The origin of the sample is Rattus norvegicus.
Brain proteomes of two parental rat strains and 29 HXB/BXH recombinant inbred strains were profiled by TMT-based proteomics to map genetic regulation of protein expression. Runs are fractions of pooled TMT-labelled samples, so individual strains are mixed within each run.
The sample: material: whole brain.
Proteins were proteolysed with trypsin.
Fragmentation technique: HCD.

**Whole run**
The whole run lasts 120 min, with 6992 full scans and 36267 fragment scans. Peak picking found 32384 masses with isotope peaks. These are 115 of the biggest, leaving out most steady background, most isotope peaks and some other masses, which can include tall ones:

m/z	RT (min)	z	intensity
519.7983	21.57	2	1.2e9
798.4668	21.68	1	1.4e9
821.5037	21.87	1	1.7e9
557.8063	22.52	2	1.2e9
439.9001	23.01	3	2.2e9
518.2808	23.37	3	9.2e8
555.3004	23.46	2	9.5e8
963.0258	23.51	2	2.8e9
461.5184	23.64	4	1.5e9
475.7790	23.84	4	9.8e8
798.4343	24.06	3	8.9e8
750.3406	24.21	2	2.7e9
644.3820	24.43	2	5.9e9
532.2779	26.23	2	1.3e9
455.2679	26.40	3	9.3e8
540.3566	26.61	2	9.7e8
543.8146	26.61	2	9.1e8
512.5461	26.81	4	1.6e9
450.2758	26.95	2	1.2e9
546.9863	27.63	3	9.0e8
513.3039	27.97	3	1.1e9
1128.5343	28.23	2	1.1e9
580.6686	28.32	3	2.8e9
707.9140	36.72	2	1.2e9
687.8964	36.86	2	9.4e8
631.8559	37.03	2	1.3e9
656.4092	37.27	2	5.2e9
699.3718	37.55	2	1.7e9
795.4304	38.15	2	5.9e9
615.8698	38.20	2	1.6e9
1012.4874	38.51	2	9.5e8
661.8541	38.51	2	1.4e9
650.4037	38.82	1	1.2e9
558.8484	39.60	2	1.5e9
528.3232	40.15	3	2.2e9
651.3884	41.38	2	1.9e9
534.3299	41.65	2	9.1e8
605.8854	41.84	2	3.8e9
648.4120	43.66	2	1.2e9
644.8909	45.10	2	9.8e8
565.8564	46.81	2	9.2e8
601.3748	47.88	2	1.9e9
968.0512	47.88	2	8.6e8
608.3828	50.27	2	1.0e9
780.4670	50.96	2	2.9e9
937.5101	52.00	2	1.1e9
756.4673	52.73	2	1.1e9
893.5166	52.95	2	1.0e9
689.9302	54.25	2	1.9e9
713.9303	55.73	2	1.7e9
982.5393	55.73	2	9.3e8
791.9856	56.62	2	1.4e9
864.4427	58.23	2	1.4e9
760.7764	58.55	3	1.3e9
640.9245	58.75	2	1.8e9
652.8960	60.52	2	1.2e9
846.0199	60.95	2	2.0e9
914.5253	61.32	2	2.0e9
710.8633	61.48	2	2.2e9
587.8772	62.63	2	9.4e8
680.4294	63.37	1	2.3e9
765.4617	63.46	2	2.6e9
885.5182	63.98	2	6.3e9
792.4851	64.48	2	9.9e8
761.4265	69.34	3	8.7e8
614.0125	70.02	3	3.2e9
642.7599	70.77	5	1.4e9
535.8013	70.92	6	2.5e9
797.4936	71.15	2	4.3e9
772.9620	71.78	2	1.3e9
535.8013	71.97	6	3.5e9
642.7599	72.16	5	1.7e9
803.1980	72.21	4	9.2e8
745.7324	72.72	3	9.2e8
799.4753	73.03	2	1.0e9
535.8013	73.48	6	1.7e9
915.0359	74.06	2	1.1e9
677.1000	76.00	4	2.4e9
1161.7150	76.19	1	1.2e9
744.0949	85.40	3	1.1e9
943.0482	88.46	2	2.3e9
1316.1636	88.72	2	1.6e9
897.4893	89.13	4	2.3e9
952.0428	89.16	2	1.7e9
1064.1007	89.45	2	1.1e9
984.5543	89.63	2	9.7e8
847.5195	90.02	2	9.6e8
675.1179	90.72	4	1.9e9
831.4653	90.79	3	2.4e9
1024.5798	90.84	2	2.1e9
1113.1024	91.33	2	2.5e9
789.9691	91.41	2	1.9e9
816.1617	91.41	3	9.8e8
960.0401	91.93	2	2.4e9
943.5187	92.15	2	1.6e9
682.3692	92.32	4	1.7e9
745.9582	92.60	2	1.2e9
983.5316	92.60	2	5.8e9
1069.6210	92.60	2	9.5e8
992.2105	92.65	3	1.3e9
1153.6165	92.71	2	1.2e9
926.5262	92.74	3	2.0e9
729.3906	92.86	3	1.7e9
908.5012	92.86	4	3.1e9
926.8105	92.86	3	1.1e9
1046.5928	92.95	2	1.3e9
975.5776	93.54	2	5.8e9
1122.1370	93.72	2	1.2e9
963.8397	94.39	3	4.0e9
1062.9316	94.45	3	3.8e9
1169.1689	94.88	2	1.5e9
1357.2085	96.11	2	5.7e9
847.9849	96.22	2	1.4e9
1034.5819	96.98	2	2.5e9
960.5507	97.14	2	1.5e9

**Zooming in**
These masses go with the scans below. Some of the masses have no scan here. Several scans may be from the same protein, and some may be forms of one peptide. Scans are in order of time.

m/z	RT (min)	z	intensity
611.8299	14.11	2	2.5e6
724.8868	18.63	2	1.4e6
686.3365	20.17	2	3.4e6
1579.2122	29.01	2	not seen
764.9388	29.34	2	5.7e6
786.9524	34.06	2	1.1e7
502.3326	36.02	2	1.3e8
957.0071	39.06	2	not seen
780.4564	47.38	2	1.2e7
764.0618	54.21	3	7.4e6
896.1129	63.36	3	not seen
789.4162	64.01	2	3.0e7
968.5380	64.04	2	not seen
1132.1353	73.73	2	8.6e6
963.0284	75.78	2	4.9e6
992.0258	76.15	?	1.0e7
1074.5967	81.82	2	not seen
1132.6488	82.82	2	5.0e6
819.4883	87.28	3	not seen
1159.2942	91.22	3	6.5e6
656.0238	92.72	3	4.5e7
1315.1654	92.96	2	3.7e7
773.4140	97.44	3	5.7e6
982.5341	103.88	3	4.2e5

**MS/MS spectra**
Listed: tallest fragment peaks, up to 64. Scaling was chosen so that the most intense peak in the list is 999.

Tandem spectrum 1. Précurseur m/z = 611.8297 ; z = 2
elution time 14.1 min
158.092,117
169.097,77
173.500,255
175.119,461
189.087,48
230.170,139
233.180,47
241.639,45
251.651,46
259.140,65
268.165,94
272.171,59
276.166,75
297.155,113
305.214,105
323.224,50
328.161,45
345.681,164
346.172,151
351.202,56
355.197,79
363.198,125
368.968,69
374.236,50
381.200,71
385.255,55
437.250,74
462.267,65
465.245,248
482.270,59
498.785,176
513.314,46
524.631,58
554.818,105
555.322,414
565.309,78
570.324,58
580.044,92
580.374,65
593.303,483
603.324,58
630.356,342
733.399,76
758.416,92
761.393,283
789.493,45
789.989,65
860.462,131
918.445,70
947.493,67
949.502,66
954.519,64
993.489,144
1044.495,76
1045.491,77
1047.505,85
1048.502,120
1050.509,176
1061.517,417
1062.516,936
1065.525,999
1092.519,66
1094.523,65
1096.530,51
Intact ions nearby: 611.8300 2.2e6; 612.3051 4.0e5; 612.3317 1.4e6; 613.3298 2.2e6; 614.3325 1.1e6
Peak annotations: 175.119 (y_1); 276.166 (y_2); 363.198 (y_3); 462.267 (y_4); 630.356 (y_6); 758.416 (y_7); 465.245 (b_1); 593.303 (b_2); 761.393 (b_4); 860.462 (b_5); 947.493 (b_6); 158.092 (y_1-NH3); 259.140 (y_2-NH3); 346.172 (y_3-NH3); 437.250 (a_1); 565.309 (a_2); 733.399 (a_4); 268.165 (int(PAV)); 297.155 (int(QPA)); 355.197 (int(PAVS)); 305.214 (intact tag)
Best candidate: (+304.21)-C(+57.02)QPAVSTR
Match confidence: 0.99
From: Family with sequence similarity 114, member A2 (Fam114a2, A0ABK0LAK6)

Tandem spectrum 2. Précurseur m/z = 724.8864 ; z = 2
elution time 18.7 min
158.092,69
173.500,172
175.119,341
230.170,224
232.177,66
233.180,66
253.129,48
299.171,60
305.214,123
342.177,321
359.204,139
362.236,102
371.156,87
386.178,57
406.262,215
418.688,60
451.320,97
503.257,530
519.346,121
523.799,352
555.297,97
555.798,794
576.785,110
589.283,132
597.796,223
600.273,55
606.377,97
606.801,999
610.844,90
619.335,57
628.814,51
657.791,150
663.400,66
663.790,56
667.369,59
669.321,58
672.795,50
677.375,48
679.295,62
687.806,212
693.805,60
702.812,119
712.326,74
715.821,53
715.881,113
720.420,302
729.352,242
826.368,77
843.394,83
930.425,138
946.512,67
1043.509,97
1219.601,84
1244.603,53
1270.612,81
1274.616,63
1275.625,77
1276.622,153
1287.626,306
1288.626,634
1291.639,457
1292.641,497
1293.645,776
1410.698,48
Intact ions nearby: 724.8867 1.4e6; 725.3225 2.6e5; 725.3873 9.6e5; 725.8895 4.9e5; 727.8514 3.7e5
Peak annotations: 175.119 (y_1); 359.204 (y_3); 503.257 (y_5); 729.352 (y_7); 843.394 (y_8); 930.425 (y_9); 1043.509 (y_10); 406.262 (b_1); 519.346 (b_2); 606.377 (b_3); 720.420 (b_4); 946.512 (b_6); 158.092 (y_1-NH3); 342.177 (y_3-NH3); 712.326 (y_7-NH3); 826.368 (y_8-NH3); 715.881 (precursor-H2O++); 371.156 (int(PEGS)); 305.214 (intact tag)
Best candidate: (+304.21)-TISNPEGSPSR
Match confidence: 0.99
From: ERC protein 2 (Erc2, Q8K3M6)

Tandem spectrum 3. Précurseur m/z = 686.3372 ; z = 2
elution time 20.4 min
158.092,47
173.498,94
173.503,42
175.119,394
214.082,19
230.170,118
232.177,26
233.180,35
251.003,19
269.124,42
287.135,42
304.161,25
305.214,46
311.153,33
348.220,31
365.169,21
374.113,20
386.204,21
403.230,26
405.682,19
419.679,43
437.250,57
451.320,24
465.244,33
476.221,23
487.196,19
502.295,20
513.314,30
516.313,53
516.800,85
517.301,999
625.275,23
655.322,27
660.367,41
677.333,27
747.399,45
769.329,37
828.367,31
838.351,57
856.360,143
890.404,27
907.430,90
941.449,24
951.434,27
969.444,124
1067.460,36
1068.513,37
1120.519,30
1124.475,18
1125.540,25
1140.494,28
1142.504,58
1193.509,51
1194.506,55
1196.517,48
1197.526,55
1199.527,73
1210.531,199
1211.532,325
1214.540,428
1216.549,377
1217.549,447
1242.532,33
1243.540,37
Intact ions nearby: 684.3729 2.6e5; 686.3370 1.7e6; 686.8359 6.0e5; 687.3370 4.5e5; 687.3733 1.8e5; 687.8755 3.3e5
Peak annotations: 175.119 (y_1); 304.161 (y_2); 403.230 (y_3); 516.313 (y_4); 660.367 (y_6); 747.399 (y_7); 907.430 (y_8); 465.244 (b_1); 625.275 (b_2); 769.329 (b_4); 856.360 (b_5); 969.444 (b_6); 1068.513 (b_7); 158.092 (y_1-NH3); 287.135 (y_2-NH3); 386.204 (y_3-NH3); 890.404 (y_8-NH3); 838.351 (b_5-H2O); 951.434 (b_6-H2O); 437.250 (a_1); 828.367 (a_5); 941.449 (a_6); 677.333 (precursor-H2O++); 305.214 (intact tag)
Best candidate: (+304.21)-C(+57.02)C(+57.02)SGSLVER
Match confidence: 0.99
From: Albumin (Alb, P02770)

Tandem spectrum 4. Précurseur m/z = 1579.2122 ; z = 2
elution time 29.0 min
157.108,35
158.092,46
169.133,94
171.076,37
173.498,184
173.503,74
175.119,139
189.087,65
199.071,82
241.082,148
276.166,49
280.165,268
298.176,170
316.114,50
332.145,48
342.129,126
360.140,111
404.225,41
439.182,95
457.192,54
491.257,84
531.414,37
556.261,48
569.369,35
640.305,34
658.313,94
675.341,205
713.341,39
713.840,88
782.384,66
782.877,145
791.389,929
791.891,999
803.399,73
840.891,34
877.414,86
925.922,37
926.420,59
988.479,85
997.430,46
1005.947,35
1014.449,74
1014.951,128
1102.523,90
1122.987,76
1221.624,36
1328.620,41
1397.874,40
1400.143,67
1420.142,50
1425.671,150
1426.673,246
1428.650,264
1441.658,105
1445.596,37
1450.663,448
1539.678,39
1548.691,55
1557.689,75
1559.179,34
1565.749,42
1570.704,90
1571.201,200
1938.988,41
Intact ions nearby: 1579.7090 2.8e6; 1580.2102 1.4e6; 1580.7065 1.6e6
Peak annotations: 175.119 (y_1); 276.166 (y_2); 404.225 (y_3); 491.257 (y_4); 675.341 (y_6); 803.399 (y_7); 988.479 (y_9); 1102.523 (y_10); 1328.620 (y_12); 1425.671 (y_13); 791.389 (y_14++); 877.414 (y_16++); 1014.449 (y_18++); 360.140 (b_3); 457.192 (b_4); 556.261 (b_5); 157.108 (y_1-H2O); 158.092 (y_1-NH3); 658.313 (y_6-NH3); 782.384 (y_14-H2O++); 782.877 (y_14-NH3++); 925.922 (y_17-NH3++); 1441.658 (y_27-NH3++); 241.082 (b_2-H2O); 342.129 (b_3-H2O); 439.182 (b_4-H2O); 332.145 (a_3); 1570.704 (precursor-NH3++); 280.165 (int(TPV-H2O)); 298.176 (int(TPV)); 791.891 (y_14++ isotope); 926.420 (y_17-NH3++ isotope); 1014.951 (y_18++ isotope); 1426.673 (y_13 isotope); 1571.201 (precursor-NH3++ isotope)
Best candidate: (+42.01)-TDTPVTLSGSEC(+57.02)NGDRPPENGQQPSSQTR
Match confidence: 0.99
From: Ermin (Ermn, Q5RJL0)

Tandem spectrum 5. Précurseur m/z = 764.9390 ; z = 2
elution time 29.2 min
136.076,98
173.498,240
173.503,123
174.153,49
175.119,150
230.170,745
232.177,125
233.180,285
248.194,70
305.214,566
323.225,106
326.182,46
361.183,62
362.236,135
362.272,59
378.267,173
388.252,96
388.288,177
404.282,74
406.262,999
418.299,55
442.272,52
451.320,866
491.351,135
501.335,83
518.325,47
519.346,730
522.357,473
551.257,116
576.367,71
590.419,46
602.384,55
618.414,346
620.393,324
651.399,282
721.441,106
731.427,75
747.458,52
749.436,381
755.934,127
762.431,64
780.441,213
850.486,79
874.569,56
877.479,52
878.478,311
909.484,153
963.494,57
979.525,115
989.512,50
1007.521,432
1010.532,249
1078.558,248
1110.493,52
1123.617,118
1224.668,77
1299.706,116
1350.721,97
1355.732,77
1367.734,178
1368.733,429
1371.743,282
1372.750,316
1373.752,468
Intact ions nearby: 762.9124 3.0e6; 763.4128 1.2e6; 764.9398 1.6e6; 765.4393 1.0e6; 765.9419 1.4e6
Peak annotations: 451.320 (y_1); 522.357 (y_2); 651.399 (y_3); 780.441 (y_4); 909.484 (y_5); 1010.532 (y_6); 1123.617 (y_7); 406.262 (b_1); 519.346 (b_2); 620.393 (b_3); 749.436 (b_4); 878.478 (b_5); 1007.521 (b_6); 1078.558 (b_7); 762.431 (y_4-H2O); 501.335 (b_2-H2O); 602.384 (b_3-H2O); 731.427 (b_4-H2O); 989.512 (b_6-H2O); 378.267 (a_1); 491.351 (a_2); 721.441 (a_4); 850.486 (a_5); 979.525 (a_6); 755.934 (precursor-H2O++); 305.214 (intact tag)
Best candidate: (+304.21)-TLTEEEAK(+304.21)
Match confidence: 0.99
From: FRY microtubule binding protein (Fry, A0A096MKB4)

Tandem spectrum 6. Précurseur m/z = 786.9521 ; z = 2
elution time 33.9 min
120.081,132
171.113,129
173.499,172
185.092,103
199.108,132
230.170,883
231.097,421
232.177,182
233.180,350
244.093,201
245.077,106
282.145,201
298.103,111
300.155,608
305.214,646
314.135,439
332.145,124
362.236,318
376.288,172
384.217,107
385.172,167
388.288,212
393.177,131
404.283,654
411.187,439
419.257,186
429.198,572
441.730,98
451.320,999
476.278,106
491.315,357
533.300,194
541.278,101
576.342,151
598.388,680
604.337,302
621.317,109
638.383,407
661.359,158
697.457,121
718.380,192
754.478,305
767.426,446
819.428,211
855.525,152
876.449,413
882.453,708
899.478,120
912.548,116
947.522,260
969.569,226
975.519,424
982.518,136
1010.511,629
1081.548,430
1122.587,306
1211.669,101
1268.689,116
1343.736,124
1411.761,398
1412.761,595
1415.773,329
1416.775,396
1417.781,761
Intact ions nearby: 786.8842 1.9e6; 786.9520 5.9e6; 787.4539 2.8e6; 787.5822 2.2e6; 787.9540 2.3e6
Peak annotations: 451.320 (y_1); 598.388 (y_2); 697.457 (y_3); 754.478 (y_4); 855.525 (y_5); 912.548 (y_6); 969.569 (y_7); 1211.669 (y_11); 362.236 (b_1); 419.257 (b_2); 476.278 (b_3); 533.300 (b_4); 604.337 (b_5); 661.359 (b_6); 718.380 (b_7); 819.428 (b_8); 876.449 (b_9); 975.519 (b_10); 1122.587 (b_11); 576.342 (a_5); 947.522 (a_10); 120.081 (imm(F)); 305.214 (intact tag)
Best candidate: (+304.21)-GGGGAGGTGVFK(+304.21)
Match confidence: 0.99
From: Dedicator of cytokinesis 10 (Dock10, A0ABK0KZN9)

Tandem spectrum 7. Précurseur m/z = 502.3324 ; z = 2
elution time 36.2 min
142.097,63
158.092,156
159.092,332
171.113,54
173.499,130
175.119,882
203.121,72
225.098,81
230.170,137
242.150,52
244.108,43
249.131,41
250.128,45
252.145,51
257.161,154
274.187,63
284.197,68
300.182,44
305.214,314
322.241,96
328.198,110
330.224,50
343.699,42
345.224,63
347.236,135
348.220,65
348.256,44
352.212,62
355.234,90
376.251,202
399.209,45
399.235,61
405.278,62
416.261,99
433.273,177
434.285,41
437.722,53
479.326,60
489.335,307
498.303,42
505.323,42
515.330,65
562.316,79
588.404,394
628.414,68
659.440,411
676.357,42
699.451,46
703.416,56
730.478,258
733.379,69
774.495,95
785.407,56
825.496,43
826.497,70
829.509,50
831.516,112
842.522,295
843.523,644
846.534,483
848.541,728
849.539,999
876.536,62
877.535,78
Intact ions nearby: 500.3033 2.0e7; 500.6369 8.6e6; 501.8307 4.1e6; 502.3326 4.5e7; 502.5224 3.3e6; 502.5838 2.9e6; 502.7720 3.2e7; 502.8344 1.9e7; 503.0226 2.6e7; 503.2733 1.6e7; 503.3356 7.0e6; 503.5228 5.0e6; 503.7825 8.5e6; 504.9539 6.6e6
Peak annotations: 175.119 (y_1); 274.187 (y_2); 345.224 (y_3); 416.261 (y_4); 515.330 (y_5); 628.414 (y_6); 376.251 (b_1); 489.335 (b_2); 588.404 (b_3); 659.440 (b_4); 730.478 (b_5); 158.092 (y_1-NH3); 257.161 (y_2-NH3); 328.198 (y_3-NH3); 399.235 (y_4-NH3); 498.303 (y_5-NH3); 348.256 (a_1); 242.150 (int(VAA)); 284.197 (int(LVA)); 355.234 (int(LVAA)); 305.214 (intact tag)
Best candidate: (+304.21)-ALVAAVR
Match confidence: 0.90
From: Albumin (Alb, P02770)

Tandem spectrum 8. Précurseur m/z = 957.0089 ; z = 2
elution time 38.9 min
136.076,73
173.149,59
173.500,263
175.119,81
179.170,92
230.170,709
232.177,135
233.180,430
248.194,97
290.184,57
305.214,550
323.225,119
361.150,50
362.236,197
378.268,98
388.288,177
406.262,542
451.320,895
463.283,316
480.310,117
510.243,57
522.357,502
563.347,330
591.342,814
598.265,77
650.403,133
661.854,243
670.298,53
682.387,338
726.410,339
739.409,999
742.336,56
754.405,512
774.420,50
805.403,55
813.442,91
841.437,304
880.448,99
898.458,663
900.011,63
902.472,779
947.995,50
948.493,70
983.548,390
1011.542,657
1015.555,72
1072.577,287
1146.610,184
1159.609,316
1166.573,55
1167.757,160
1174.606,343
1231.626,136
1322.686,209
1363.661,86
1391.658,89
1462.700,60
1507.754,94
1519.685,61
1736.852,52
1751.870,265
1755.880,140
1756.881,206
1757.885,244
Peak annotations: 451.320 (y_1); 522.357 (y_2); 682.387 (y_3); 739.409 (y_4); 902.472 (y_5); 1015.555 (y_6); 1072.577 (y_7); 1159.609 (y_8); 1507.754 (y_11); 406.262 (b_1); 463.283 (b_2); 591.342 (b_3); 754.405 (b_4); 841.437 (b_5); 898.458 (b_6); 1011.542 (b_7); 1174.606 (b_8); 1231.626 (b_9); 1391.658 (b_10); 1462.700 (b_11); 880.448 (b_6-H2O); 378.268 (a_1); 563.347 (a_3); 726.410 (a_4); 813.442 (a_5); 983.548 (a_7); 1146.610 (a_8); 1363.661 (a_10); 947.995 (precursor-H2O++); 948.493 (precursor-NH3++); 136.076 (imm(Y)); 305.214 (intact tag)
Best candidate: (+304.21)-TGQYSGIYGC(+57.02)AK(+304.21)
Match confidence: 0.99
From: Mitochondrial adenyl nucleotide antiporter SLC25A24 (Slc25a24, B1WC67)

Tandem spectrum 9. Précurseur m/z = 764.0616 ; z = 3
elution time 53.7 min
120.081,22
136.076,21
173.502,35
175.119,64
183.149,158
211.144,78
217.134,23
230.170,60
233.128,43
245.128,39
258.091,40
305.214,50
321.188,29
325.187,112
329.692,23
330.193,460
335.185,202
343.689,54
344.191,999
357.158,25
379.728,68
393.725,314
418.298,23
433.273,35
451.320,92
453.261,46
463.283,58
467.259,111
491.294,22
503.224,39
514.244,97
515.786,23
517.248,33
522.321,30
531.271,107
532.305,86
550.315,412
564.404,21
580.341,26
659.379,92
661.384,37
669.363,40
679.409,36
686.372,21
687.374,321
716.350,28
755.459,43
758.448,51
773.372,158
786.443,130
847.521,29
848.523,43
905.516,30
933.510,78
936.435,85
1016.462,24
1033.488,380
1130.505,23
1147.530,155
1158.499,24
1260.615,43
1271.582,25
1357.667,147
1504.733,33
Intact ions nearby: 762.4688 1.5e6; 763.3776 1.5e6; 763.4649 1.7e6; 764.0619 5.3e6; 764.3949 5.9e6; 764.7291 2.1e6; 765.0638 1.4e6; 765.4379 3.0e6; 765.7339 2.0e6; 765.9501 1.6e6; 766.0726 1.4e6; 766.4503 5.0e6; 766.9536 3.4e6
Peak annotations: 175.119 (y_1); 531.271 (y_4); 716.350 (y_6); 773.372 (y_7); 936.435 (y_8); 1033.488 (y_9); 517.248 (y_9++); 1147.530 (y_10); 1260.615 (y_11); 1357.667 (y_12); 1504.733 (y_13); 463.283 (b_2); 550.315 (b_3); 687.374 (b_4); 344.191 (b_4++); 786.443 (b_5); 393.725 (b_5++); 933.510 (b_6); 467.259 (b_6++); 515.786 (b_7++); 514.244 (y_4-NH3); 1016.462 (y_9-NH3); 1130.505 (y_10-NH3); 532.305 (b_3-H2O); 669.363 (b_4-H2O); 335.185 (b_4-H2O++); 522.321 (a_3); 659.379 (a_4); 758.448 (a_5); 905.516 (a_6); 183.149 (int(PI-CO)); 211.144 (int(PI)); 217.134 (int(FP-CO)); 245.128 (int(FP)); 258.091 (int(PC(+57.02))); 325.187 (int(PIN)); 357.158 (int(PC(+57.02)V)); 503.224 (int(PYGGQ)); 120.081 (imm(F)); 136.076 (imm(Y)); 305.214 (intact tag)
Best candidate: (+304.21)-GTSHVFPINPYGGQPC(+57.02)VR
Match confidence: 0.99
From: BCAS3 microtubule associated cell migration factor (Bcas3, A0A8I6GK77)

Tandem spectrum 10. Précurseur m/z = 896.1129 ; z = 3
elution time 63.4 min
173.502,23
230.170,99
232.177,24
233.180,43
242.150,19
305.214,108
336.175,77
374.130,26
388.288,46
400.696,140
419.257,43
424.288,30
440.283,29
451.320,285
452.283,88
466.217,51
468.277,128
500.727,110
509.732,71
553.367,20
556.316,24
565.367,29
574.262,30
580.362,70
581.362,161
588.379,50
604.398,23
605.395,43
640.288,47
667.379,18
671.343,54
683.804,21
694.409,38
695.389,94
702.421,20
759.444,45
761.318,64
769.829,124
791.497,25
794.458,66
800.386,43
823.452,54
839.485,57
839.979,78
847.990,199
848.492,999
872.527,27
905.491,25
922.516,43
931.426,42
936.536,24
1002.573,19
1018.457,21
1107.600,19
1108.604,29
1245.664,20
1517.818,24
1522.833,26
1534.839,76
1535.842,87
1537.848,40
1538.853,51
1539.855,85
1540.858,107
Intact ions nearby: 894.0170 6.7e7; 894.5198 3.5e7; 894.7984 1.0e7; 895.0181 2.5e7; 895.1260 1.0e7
Peak annotations: 451.320 (y_1); 580.362 (y_2); 695.389 (y_3); 794.458 (y_4); 922.516 (y_5); 419.257 (b_1); 556.316 (b_2); 671.343 (b_3); 336.175 (b_3++); 800.386 (b_4); 400.696 (b_4++); 931.426 (b_5); 466.217 (b_5++); 1018.457 (b_6); 509.732 (b_6++); 640.288 (b_8++); 683.804 (b_9++); 769.829 (b_11++); 905.491 (y_5-NH3); 500.727 (b_6-H2O++); 574.262 (b_7-H2O++); 761.318 (b_11-NH3++); 374.130 (int(NSGD)); 305.214 (intact tag)
Best candidate: (+304.21)-NHDEMSFNSGDIIQVDEK(+304.21)
Match confidence: 0.99
From: Intersectin 2 (Itsn2, A0A8I6A8K6)

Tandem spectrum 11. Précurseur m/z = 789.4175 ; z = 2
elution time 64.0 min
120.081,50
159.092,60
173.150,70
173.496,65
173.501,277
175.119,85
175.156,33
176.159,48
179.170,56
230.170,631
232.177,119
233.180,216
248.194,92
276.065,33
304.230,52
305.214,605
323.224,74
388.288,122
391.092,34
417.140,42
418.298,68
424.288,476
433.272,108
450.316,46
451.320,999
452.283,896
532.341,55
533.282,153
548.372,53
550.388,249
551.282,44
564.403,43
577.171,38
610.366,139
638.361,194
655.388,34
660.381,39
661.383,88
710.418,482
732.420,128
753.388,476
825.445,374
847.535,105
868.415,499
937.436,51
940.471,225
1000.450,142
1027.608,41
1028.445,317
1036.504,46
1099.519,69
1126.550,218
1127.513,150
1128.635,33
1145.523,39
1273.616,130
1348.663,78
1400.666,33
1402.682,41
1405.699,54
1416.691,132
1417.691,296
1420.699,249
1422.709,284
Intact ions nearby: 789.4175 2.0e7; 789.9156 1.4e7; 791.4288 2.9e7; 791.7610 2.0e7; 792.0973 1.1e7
Peak annotations: 451.320 (y_1); 550.388 (y_2); 710.418 (y_3); 825.445 (y_4); 940.471 (y_5); 1126.550 (y_6); 452.283 (b_1); 638.361 (b_2); 753.388 (b_3); 868.415 (b_4); 1028.445 (b_5); 1127.513 (b_6); 424.288 (a_1); 610.366 (a_2); 1000.450 (a_5); 1099.519 (a_6); 276.065 (int(DC(+57.02))); 391.092 (int(DDC(+57.02))); 417.140 (int(WDD)); 577.171 (int(WDDC(+57.02))); 120.081 (imm(F)); 159.092 (imm(W)); 305.214 (intact tag)
Best candidate: (+304.21)-FWDDC(+57.02)VK(+304.21)
Match confidence: 0.99
From: Long-chain fatty acid transport protein 1 (Slc27a1, P97849)

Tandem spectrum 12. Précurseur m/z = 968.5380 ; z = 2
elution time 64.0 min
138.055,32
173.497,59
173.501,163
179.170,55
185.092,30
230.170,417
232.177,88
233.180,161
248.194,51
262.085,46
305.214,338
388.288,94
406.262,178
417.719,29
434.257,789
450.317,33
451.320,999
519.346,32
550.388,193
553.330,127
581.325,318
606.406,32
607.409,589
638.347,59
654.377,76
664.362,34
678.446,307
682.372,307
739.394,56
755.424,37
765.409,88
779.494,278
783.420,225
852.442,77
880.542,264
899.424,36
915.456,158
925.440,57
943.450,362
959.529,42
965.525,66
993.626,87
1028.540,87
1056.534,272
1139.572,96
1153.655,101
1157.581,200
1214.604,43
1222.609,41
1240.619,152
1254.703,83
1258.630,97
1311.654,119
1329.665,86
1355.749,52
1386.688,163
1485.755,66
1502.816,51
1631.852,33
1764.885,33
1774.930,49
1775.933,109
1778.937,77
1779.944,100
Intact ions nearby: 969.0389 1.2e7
Peak annotations: 451.320 (y_1); 550.388 (y_2); 607.409 (y_3); 678.446 (y_4); 779.494 (y_5); 880.542 (y_6); 993.626 (y_7); 1153.655 (y_8); 1254.703 (y_9); 1355.749 (y_10); 1502.816 (y_11); 434.257 (b_1); 581.325 (b_2); 682.372 (b_3); 783.420 (b_4); 943.450 (b_5); 1056.534 (b_6); 1157.581 (b_7); 1258.630 (b_8); 1329.665 (b_9); 1386.688 (b_10); 1485.755 (b_11); 664.362 (b_3-H2O); 765.409 (b_4-H2O); 925.440 (b_5-H2O); 1139.572 (b_7-H2O); 1240.619 (b_8-H2O); 1311.654 (b_9-H2O); 406.262 (a_1); 553.330 (a_2); 654.377 (a_3); 755.424 (a_4); 915.456 (a_5); 1028.540 (a_6); 959.529 (precursor-H2O++); 262.085 (int(TC(+57.02))); 305.214 (intact tag)
Best candidate: (+304.21)-EFTTC(+57.02)LTTAGVK(+304.21)
Match confidence: 0.99
From: Family with sequence similarity 114, member A2 (Fam114a2, A0ABK0LAK6)

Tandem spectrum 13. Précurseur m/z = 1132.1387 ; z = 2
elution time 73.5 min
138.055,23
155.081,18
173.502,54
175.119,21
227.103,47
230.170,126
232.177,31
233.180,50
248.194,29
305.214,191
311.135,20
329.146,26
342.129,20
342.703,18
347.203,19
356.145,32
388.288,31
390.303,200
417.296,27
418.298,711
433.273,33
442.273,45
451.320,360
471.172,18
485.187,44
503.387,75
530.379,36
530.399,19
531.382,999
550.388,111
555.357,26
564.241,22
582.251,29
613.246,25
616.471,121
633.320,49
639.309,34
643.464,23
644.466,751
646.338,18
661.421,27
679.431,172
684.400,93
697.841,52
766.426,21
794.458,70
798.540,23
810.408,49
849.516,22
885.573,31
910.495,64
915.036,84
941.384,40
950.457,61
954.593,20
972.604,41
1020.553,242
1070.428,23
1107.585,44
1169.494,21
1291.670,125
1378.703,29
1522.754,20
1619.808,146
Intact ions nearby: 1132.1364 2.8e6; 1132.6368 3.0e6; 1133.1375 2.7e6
Peak annotations: 451.320 (y_1); 550.388 (y_2); 679.431 (y_3); 794.458 (y_4); 1020.553 (y_6); 1107.585 (y_7); 1291.670 (y_9); 646.338 (y_9++); 1378.703 (y_10); 1522.754 (y_12); 1619.808 (y_13); 810.408 (y_13++); 418.298 (b_1); 531.382 (b_2); 644.466 (b_3); 798.540 (b_5); 885.573 (b_6); 972.604 (b_7); 661.421 (y_3-H2O); 954.593 (b_7-H2O); 390.303 (a_1); 503.387 (a_2); 616.471 (a_3); 155.081 (int(PG)); 227.103 (int(PE)); 329.146 (int(PGSS)); 342.129 (int(PED)); 471.172 (int(PEDE)); 613.246 (int(PSSPED)); 305.214 (intact tag)
Best candidate: (+304.21)-LLLPGSSPSSPEDEVK(+304.21)
Match confidence: 0.99
From: FRY microtubule binding protein (Fry, A0A096MKB4)

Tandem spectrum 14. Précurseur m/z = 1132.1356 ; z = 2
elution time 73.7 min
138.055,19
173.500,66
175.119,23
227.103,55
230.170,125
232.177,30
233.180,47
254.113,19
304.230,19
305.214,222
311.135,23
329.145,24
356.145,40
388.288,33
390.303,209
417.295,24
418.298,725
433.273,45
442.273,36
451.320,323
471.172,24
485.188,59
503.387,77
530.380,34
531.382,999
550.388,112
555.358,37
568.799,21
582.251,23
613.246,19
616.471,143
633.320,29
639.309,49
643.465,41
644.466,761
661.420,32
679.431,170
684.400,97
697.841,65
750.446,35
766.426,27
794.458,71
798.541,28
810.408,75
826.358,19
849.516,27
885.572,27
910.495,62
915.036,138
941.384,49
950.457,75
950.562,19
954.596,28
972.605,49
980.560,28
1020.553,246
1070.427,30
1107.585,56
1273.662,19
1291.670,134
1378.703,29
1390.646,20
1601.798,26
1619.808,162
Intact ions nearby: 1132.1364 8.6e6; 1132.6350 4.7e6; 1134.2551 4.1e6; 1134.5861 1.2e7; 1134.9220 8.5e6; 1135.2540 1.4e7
The same precursor as scan 13 and at about the same time. The peaks in common include scan 13's y_3, y_4, y_6, y_7, y_9, y_10, y_13 and y_13++.
Peak annotations: 451.320 (y_1); 550.388 (y_2); 679.431 (y_3); 794.458 (y_4); 1020.553 (y_6); 1107.585 (y_7); 1291.670 (y_9); 1378.703 (y_10); 1619.808 (y_13); 810.408 (y_13++); 418.298 (b_1); 531.382 (b_2); 644.466 (b_3); 798.541 (b_5); 885.572 (b_6); 972.605 (b_7); 661.420 (y_3-H2O); 1273.662 (y_9-H2O); 1601.798 (y_13-H2O); 954.596 (b_7-H2O); 390.303 (a_1); 503.387 (a_2); 616.471 (a_3); 227.103 (int(PE)); 329.145 (int(PGSS)); 471.172 (int(PEDE)); 613.246 (int(PSSPED)); 305.214 (intact tag)
Best candidate: (+304.21)-LLLPGSSPSSPEDEVK(+304.21)
Match confidence: 0.99
From: FRY microtubule binding protein (Fry, A0A096MKB4)

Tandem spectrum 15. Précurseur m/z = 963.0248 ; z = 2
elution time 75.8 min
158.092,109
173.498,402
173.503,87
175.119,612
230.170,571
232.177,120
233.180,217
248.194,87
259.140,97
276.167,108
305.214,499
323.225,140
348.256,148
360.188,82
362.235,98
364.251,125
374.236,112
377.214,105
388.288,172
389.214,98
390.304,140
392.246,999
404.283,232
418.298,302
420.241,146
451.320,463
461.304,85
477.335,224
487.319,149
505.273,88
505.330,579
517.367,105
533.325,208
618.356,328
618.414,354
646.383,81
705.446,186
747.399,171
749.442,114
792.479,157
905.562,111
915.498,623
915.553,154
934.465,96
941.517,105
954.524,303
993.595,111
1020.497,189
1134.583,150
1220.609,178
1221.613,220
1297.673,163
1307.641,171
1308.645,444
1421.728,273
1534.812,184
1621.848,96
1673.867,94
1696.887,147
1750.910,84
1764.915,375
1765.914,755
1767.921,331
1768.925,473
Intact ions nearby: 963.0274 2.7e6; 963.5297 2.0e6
Peak annotations: 175.119 (y_1); 276.167 (y_2); 377.214 (y_3); 505.273 (y_4); 618.356 (y_5); 747.399 (y_6); 1020.497 (y_9); 1220.609 (y_11); 1307.641 (y_12); 392.246 (b_1); 505.330 (b_2); 618.414 (b_3); 705.446 (b_4); 792.479 (b_5); 905.562 (b_6); 158.092 (y_1-NH3); 259.140 (y_2-NH3); 360.188 (y_3-NH3); 487.319 (b_2-H2O); 364.251 (a_1); 477.335 (a_2); 954.524 (precursor-NH3++); 305.214 (intact tag); 1221.613 (y_11 isotope)
Best candidate: (+304.21)-SILSSLSGEELQTTR
Match confidence: 0.99
From: Family with sequence similarity 114, member A2 (Fam114a2, A0ABK0LAK6)

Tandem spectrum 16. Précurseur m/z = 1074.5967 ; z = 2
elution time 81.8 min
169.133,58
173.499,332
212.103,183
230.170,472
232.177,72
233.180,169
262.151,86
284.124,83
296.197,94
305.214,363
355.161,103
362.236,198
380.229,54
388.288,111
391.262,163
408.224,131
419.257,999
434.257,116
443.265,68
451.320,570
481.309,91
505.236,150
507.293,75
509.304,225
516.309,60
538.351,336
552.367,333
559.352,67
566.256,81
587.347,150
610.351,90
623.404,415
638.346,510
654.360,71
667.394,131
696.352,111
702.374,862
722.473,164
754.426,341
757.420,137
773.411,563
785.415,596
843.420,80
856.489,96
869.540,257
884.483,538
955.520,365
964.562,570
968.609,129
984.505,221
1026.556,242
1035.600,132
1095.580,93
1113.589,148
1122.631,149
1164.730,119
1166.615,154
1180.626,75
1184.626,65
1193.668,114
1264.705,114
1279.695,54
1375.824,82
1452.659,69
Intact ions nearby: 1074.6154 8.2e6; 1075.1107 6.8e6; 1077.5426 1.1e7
Peak annotations: 451.320 (y_1); 538.351 (y_2); 667.394 (y_3); 754.426 (y_4); 964.562 (y_6); 1035.600 (y_7); 1122.631 (y_8); 1193.668 (y_9); 1264.705 (y_10); 362.236 (b_1); 509.304 (b_2); 638.346 (b_3); 785.415 (b_4); 884.483 (b_5); 955.520 (b_6); 1026.556 (b_7); 1113.589 (b_8); 1184.626 (b_9); 1095.580 (b_8-H2O); 1166.615 (b_9-H2O); 481.309 (a_2); 610.351 (a_3); 757.420 (a_4); 856.489 (a_5); 305.214 (intact tag)
Best candidate: (+304.21)-GFEFVAASAPISESK(+304.21)
Match confidence: 0.99
From: Protein SON (Son, F1MAQ7)

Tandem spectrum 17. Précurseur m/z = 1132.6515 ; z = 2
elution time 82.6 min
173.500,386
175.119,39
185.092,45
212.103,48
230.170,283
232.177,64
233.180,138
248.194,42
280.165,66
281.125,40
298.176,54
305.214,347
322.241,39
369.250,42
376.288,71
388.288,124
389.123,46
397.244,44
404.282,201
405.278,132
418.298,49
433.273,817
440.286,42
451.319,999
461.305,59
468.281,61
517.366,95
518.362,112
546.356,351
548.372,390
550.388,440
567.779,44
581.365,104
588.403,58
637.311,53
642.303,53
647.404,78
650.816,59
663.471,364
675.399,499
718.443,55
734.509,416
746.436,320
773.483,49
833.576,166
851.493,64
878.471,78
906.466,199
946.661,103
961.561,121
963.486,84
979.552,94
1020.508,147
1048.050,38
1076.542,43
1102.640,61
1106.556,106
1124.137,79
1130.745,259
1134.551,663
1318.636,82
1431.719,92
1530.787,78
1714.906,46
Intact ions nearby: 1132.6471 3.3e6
Peak annotations: 451.319 (y_1); 550.388 (y_2); 663.471 (y_3); 734.509 (y_4); 833.576 (y_5); 946.661 (y_6); 1130.745 (y_8); 433.273 (b_1); 546.356 (b_2); 675.399 (b_3); 746.436 (b_4); 906.466 (b_5); 963.486 (b_6); 1020.508 (b_7); 1134.551 (b_8); 1318.636 (b_10); 1431.719 (b_11); 1530.787 (b_12); 1714.906 (b_14); 405.278 (a_1); 518.362 (a_2); 647.404 (a_3); 718.443 (a_4); 878.471 (a_5); 1106.556 (a_8); 1124.137 (precursor-NH3++); 185.092 (int(PS)); 212.103 (int(NP)); 280.165 (int(PSL-H2O)); 298.176 (int(PSL)); 389.123 (int(C(+57.02)GGN)); 397.244 (int(PSLV)); 468.281 (int(PSLVA)); 581.365 (int(PSLVAL)); 305.214 (intact tag)
Best candidate: (+304.21)-QIEAC(+57.02)GGNPSLVALVK(+304.21)
Match confidence: 0.99
From: Geranylgeranyl pyrophosphate synthase (Ggps1, Q6F596)

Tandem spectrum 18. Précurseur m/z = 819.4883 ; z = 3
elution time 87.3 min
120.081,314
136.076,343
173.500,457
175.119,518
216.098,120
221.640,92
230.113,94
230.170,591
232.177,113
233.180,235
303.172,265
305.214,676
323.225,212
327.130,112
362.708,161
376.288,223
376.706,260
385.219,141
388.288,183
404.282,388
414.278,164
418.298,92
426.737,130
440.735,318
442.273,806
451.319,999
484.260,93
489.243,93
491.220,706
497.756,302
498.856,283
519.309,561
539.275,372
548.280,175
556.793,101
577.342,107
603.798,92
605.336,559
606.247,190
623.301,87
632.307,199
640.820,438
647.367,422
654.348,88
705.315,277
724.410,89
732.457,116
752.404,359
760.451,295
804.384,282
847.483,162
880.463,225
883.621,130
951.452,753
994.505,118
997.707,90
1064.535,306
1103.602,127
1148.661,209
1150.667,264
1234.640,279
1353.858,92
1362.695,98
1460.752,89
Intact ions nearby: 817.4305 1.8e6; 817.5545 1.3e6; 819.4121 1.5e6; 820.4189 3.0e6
Peak annotations: 451.319 (y_1); 883.621 (y_2); 498.856 (y_3++); 1353.858 (y_6); 404.282 (b_1); 519.309 (b_2); 647.367 (b_3); 760.451 (b_4); 847.483 (b_5); 1103.602 (b_7); 1460.752 (b_10); 732.457 (y_7-H2O++); 376.288 (a_1); 305.214 (intact tag)
Best candidate: (+304.21)-VDQLSQQLEDLK(+304.21)K(+304.21)
Match confidence: 0.99
From: Protein phosphatase 1, regulatory subunit 13B (Ppp1r13b, A0ABK0LM46)

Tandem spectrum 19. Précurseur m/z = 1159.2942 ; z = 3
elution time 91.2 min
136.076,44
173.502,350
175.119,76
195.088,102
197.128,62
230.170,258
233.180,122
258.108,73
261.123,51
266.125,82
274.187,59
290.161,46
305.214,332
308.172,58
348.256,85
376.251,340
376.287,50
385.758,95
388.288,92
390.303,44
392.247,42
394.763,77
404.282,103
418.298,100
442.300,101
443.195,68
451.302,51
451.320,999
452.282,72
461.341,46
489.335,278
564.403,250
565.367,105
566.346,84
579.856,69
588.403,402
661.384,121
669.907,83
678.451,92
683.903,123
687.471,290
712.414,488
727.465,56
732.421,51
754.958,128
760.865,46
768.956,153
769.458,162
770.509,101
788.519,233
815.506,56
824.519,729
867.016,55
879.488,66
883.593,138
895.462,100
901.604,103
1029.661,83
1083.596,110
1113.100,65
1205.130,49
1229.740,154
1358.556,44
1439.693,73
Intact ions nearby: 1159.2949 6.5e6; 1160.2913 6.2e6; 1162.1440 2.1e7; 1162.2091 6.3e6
Peak annotations: 451.320 (y_1); 564.403 (y_2); 727.465 (y_3); 824.519 (y_4); 1083.596 (y_7); 376.251 (b_1); 489.335 (b_2); 588.403 (b_3); 687.471 (b_4); 788.519 (b_5); 901.604 (b_6); 1029.661 (b_7); 1229.740 (b_9); 683.903 (b_10++); 712.414 (b_11++); 768.956 (b_12++); 867.016 (b_14++); 770.509 (b_5-H2O); 883.593 (b_6-H2O); 348.256 (a_1); 461.341 (a_2); 195.088 (int(HG)); 197.128 (int(PV)); 258.108 (int(QE)); 261.123 (int(PY)); 266.125 (int(AHG)); 308.172 (int(HGL)); 443.195 (int(PVMD)); 136.076 (imm(Y)); 305.214 (intact tag); 769.458 (b_12++ isotope)
Best candidate: (+304.21)-ALVVTIQEAHGLPVMDGQTQGSDPYIK(+304.21)
Match confidence: 0.99
From: Synaptotagmin-11 (Syt11, O08835)

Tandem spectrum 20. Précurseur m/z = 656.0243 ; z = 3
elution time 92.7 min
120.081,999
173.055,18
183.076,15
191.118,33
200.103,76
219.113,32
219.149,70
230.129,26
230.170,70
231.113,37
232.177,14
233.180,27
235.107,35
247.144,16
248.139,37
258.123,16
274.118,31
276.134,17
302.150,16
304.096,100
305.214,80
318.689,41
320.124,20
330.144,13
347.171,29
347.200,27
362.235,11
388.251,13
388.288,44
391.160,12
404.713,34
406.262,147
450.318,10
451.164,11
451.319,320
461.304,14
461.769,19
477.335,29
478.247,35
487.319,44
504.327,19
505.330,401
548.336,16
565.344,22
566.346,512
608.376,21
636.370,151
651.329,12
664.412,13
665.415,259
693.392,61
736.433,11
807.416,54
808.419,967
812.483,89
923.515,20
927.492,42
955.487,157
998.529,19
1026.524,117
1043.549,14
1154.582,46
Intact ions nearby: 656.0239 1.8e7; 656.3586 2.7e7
Peak annotations: 451.319 (y_1); 566.346 (y_2); 665.415 (y_3); 812.483 (y_4); 406.262 (b_1); 505.330 (b_2); 636.370 (b_3); 693.392 (b_4); 808.419 (b_5); 955.487 (b_6); 1026.524 (b_7); 1154.582 (b_8); 548.336 (y_2-H2O); 923.515 (y_5-NH3); 461.769 (y_5-H2O++); 487.319 (b_2-H2O); 477.335 (a_2); 608.376 (a_3); 927.492 (a_6); 998.529 (a_7); 173.055 (int(GD)); 191.118 (int(FA-CO)); 200.103 (int(AQ)); 219.113 (int(FA)); 219.149 (int(FV-CO)); 247.144 (int(FV)); 248.139 (int(QF-CO)); 276.134 (int(QF)); 304.096 (int(MGD)); 320.124 (int(GDF)); 347.171 (int(FAQ)); 391.160 (int(GDFA)); 451.164 (int(MGDF)); 120.081 (imm(F)); 305.214 (intact tag)
Best candidate: (+304.21)-TVMGDFAQFVDK(+304.21)
Match confidence: 0.99
From: Albumin (Alb, P02770)

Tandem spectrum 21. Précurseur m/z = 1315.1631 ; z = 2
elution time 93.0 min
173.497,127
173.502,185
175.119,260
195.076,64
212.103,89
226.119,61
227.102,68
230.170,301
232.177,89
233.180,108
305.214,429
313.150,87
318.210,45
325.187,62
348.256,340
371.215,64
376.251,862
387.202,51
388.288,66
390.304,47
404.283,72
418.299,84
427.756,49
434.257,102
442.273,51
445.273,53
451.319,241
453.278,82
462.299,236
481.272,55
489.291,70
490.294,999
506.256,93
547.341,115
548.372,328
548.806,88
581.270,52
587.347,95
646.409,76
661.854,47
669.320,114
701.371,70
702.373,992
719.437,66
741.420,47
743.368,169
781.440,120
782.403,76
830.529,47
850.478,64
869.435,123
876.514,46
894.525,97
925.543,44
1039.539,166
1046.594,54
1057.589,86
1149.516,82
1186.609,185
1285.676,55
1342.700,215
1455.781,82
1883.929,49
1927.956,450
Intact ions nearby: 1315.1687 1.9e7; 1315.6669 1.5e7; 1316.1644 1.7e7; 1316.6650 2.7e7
Peak annotations: 175.119 (y_1); 506.256 (y_4); 669.320 (y_5); 782.403 (y_6); 869.435 (y_7); 1039.539 (y_9); 1186.609 (y_10); 1285.676 (y_11); 1342.700 (y_12); 1455.781 (y_13); 1927.956 (y_17); 376.251 (b_1); 490.294 (b_2); 587.347 (b_3); 702.373 (b_4); 387.202 (y_3-H2O); 348.256 (a_1); 462.299 (a_2); 212.103 (int(NP)); 313.150 (int(PNT)); 305.214 (intact tag)
Best candidate: (+304.21)-ANPDPNTC(+57.02)LGVFGLSLYTTER
Match confidence: 0.99
From: Transformer 2 alpha (Tra2a, A0A8J8Y9E0)

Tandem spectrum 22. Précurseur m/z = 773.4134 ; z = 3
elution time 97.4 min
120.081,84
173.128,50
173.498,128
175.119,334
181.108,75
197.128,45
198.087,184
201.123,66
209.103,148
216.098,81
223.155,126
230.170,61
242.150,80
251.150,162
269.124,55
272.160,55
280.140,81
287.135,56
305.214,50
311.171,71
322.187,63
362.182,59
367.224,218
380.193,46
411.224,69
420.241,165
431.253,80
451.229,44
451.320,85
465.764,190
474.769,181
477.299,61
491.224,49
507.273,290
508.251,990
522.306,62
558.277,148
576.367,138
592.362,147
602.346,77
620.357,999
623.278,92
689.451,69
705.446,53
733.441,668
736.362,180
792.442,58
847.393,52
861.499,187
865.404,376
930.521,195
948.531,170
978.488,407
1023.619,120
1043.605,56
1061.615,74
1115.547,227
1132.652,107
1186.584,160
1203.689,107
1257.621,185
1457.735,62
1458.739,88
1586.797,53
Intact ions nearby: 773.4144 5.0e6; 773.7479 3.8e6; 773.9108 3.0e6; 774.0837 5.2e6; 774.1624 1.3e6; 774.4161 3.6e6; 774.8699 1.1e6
Peak annotations: 175.119 (y_1); 451.229 (y_3); 508.251 (y_4); 623.278 (y_5); 736.362 (y_6); 865.404 (y_7); 978.488 (y_8); 1115.547 (y_9); 558.277 (y_9++); 1186.584 (y_10); 1257.621 (y_11); 1457.735 (y_13); 420.241 (b_1); 507.273 (b_2); 620.357 (b_3); 733.441 (b_4); 861.499 (b_5); 948.531 (b_6); 1061.615 (b_7); 1132.652 (b_8); 1203.689 (b_9); 287.135 (y_2-NH3); 491.224 (y_4-NH3); 847.393 (y_7-H2O); 602.346 (b_3-H2O); 930.521 (b_6-H2O); 1043.605 (b_7-H2O); 592.362 (a_3); 705.446 (a_4); 173.128 (int(SL-CO)); 181.108 (int(AH-CO)); 198.087 (int(QS-H2O)); 201.123 (int(SL)); 209.103 (int(AH)); 216.098 (int(QS)); 223.155 (int(HL-CO)); 242.150 (int(IQ)); 251.150 (int(HL)); 272.160 (int(SLA)); 280.140 (int(AAH)); 322.187 (int(AHL)); 362.182 (int(HLE-H2O)); 380.193 (int(HLE)); 120.081 (imm(F)); 305.214 (intact tag); 1458.739 (y_13 isotope)
Best candidate: (+304.21)-DSLIQSLAAHLELDGFER
Match confidence: 0.99
From: DNA repair protein RAD50 (Rad50, Q9JIL8)

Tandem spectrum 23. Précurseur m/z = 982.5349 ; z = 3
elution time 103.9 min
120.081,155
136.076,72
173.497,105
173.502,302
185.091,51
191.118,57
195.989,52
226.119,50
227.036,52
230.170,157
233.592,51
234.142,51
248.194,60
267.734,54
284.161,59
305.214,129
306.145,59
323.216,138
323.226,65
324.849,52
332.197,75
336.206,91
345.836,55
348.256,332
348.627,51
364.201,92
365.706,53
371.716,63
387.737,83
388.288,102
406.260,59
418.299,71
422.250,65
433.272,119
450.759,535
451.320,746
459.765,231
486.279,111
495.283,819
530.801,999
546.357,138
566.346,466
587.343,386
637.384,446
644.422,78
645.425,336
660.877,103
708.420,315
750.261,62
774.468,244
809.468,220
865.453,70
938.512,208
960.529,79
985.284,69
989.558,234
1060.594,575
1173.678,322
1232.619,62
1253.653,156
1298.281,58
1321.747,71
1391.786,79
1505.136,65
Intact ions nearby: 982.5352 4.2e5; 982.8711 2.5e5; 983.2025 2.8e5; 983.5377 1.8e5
Peak annotations: 451.320 (y_1); 566.346 (y_2); 637.384 (y_3); 708.420 (y_4); 809.468 (y_5); 938.512 (y_6); 1253.653 (y_9); 433.272 (b_1); 546.357 (b_2); 645.425 (b_3); 774.468 (b_4); 989.558 (b_7); 1060.594 (b_8); 1173.678 (b_9); 1391.786 (b_11); 306.145 (int(FAS)); 332.197 (int(AIF)); 120.081 (imm(F)); 305.214 (intact tag)
Best candidate: (+304.21)-QLVESGAAIFASTISDIETAADK(+304.21)
Match confidence: 0.99
From: Protein phosphatase 1, regulatory subunit 13B (Ppp1r13b, A0ABK0LM46)

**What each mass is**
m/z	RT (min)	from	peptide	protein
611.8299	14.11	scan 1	(+304.21)-C(+57.02)QPAVSTR	Fam114a2
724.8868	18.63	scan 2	(+304.21)-TISNPEGSPSR	Erc2
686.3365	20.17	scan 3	(+304.21)-C(+57.02)C(+57.02)SGSLVER	Alb
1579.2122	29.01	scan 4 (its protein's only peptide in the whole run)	(+42.01)-TDTPVTLSGSEC(+57.02)NGDRPPENGQQPSSQTR	Ermn (rests on one peptide)
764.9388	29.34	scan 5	(+304.21)-TLTEEEAK(+304.21)	Fry
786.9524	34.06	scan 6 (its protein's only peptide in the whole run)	(+304.21)-GGGGAGGTGVFK(+304.21)	Dock10 (rests on one peptide)
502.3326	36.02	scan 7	(+304.21)-ALVAAVR	Alb
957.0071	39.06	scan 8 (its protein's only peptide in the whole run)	(+304.21)-TGQYSGIYGC(+57.02)AK(+304.21)	Slc25a24 (rests on one peptide)
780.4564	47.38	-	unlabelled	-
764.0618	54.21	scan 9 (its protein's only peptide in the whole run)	(+304.21)-GTSHVFPINPYGGQPC(+57.02)VR	Bcas3 (rests on one peptide)
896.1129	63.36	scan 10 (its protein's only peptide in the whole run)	(+304.21)-NHDEMSFNSGDIIQVDEK(+304.21)	Itsn2 (rests on one peptide)
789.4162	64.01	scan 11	(+304.21)-FWDDC(+57.02)VK(+304.21)	Slc27a1
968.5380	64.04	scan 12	(+304.21)-EFTTC(+57.02)LTTAGVK(+304.21)	Fam114a2
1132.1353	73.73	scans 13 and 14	(+304.21)-LLLPGSSPSSPEDEVK(+304.21)	Fry
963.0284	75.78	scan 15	(+304.21)-SILSSLSGEELQTTR	Fam114a2
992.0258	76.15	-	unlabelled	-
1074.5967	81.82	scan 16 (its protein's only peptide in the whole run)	(+304.21)-GFEFVAASAPISESK(+304.21)	Son (rests on one peptide)
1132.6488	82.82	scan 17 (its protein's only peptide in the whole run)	(+304.21)-QIEAC(+57.02)GGNPSLVALVK(+304.21)	Ggps1 (rests on one peptide)
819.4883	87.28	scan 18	(+304.21)-VDQLSQQLEDLK(+304.21)K(+304.21)	Ppp1r13b
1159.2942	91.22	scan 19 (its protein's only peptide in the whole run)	(+304.21)-ALVVTIQEAHGLPVMDGQTQGSDPYIK(+304.21)	Syt11 (rests on one peptide)
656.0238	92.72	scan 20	(+304.21)-TVMGDFAQFVDK(+304.21)	Alb
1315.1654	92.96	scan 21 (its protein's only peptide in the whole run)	(+304.21)-ANPDPNTC(+57.02)LGVFGLSLYTTER	Tra2a (rests on one peptide)
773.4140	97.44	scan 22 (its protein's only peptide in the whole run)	(+304.21)-DSLIQSLAAHLELDGFER	Rad50 (rests on one peptide)
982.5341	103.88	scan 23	(+304.21)-QLVESGAAIFASTISDIETAADK(+304.21)	Ppp1r13b

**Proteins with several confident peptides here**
- Scans 1, 12 and 15: 3 peptides of Family with sequence similarity 114, member A2 (Fam114a2, A0ABK0LAK6). These scans cover residues 42-49, 264-278 and 432-443 of its 499 residues.
- Scans 3, 7 and 20: 3 peptides of Albumin (Alb, P02770). These scans cover residues 213-219, 500-508 and 570-581 of its 608 residues.
- Scans 5, 13 and 14: 2 peptides of FRY microtubule binding protein (Fry, A0A096MKB4). These scans cover residues 586-593 and 1418-1433 of its 3056 residues.
- Scans 18 and 23: 2 peptides of Protein phosphatase 1, regulatory subunit 13B (Ppp1r13b, A0ABK0LM46). These scans cover residues 332-344 and 1067-1089 of its 1185 residues.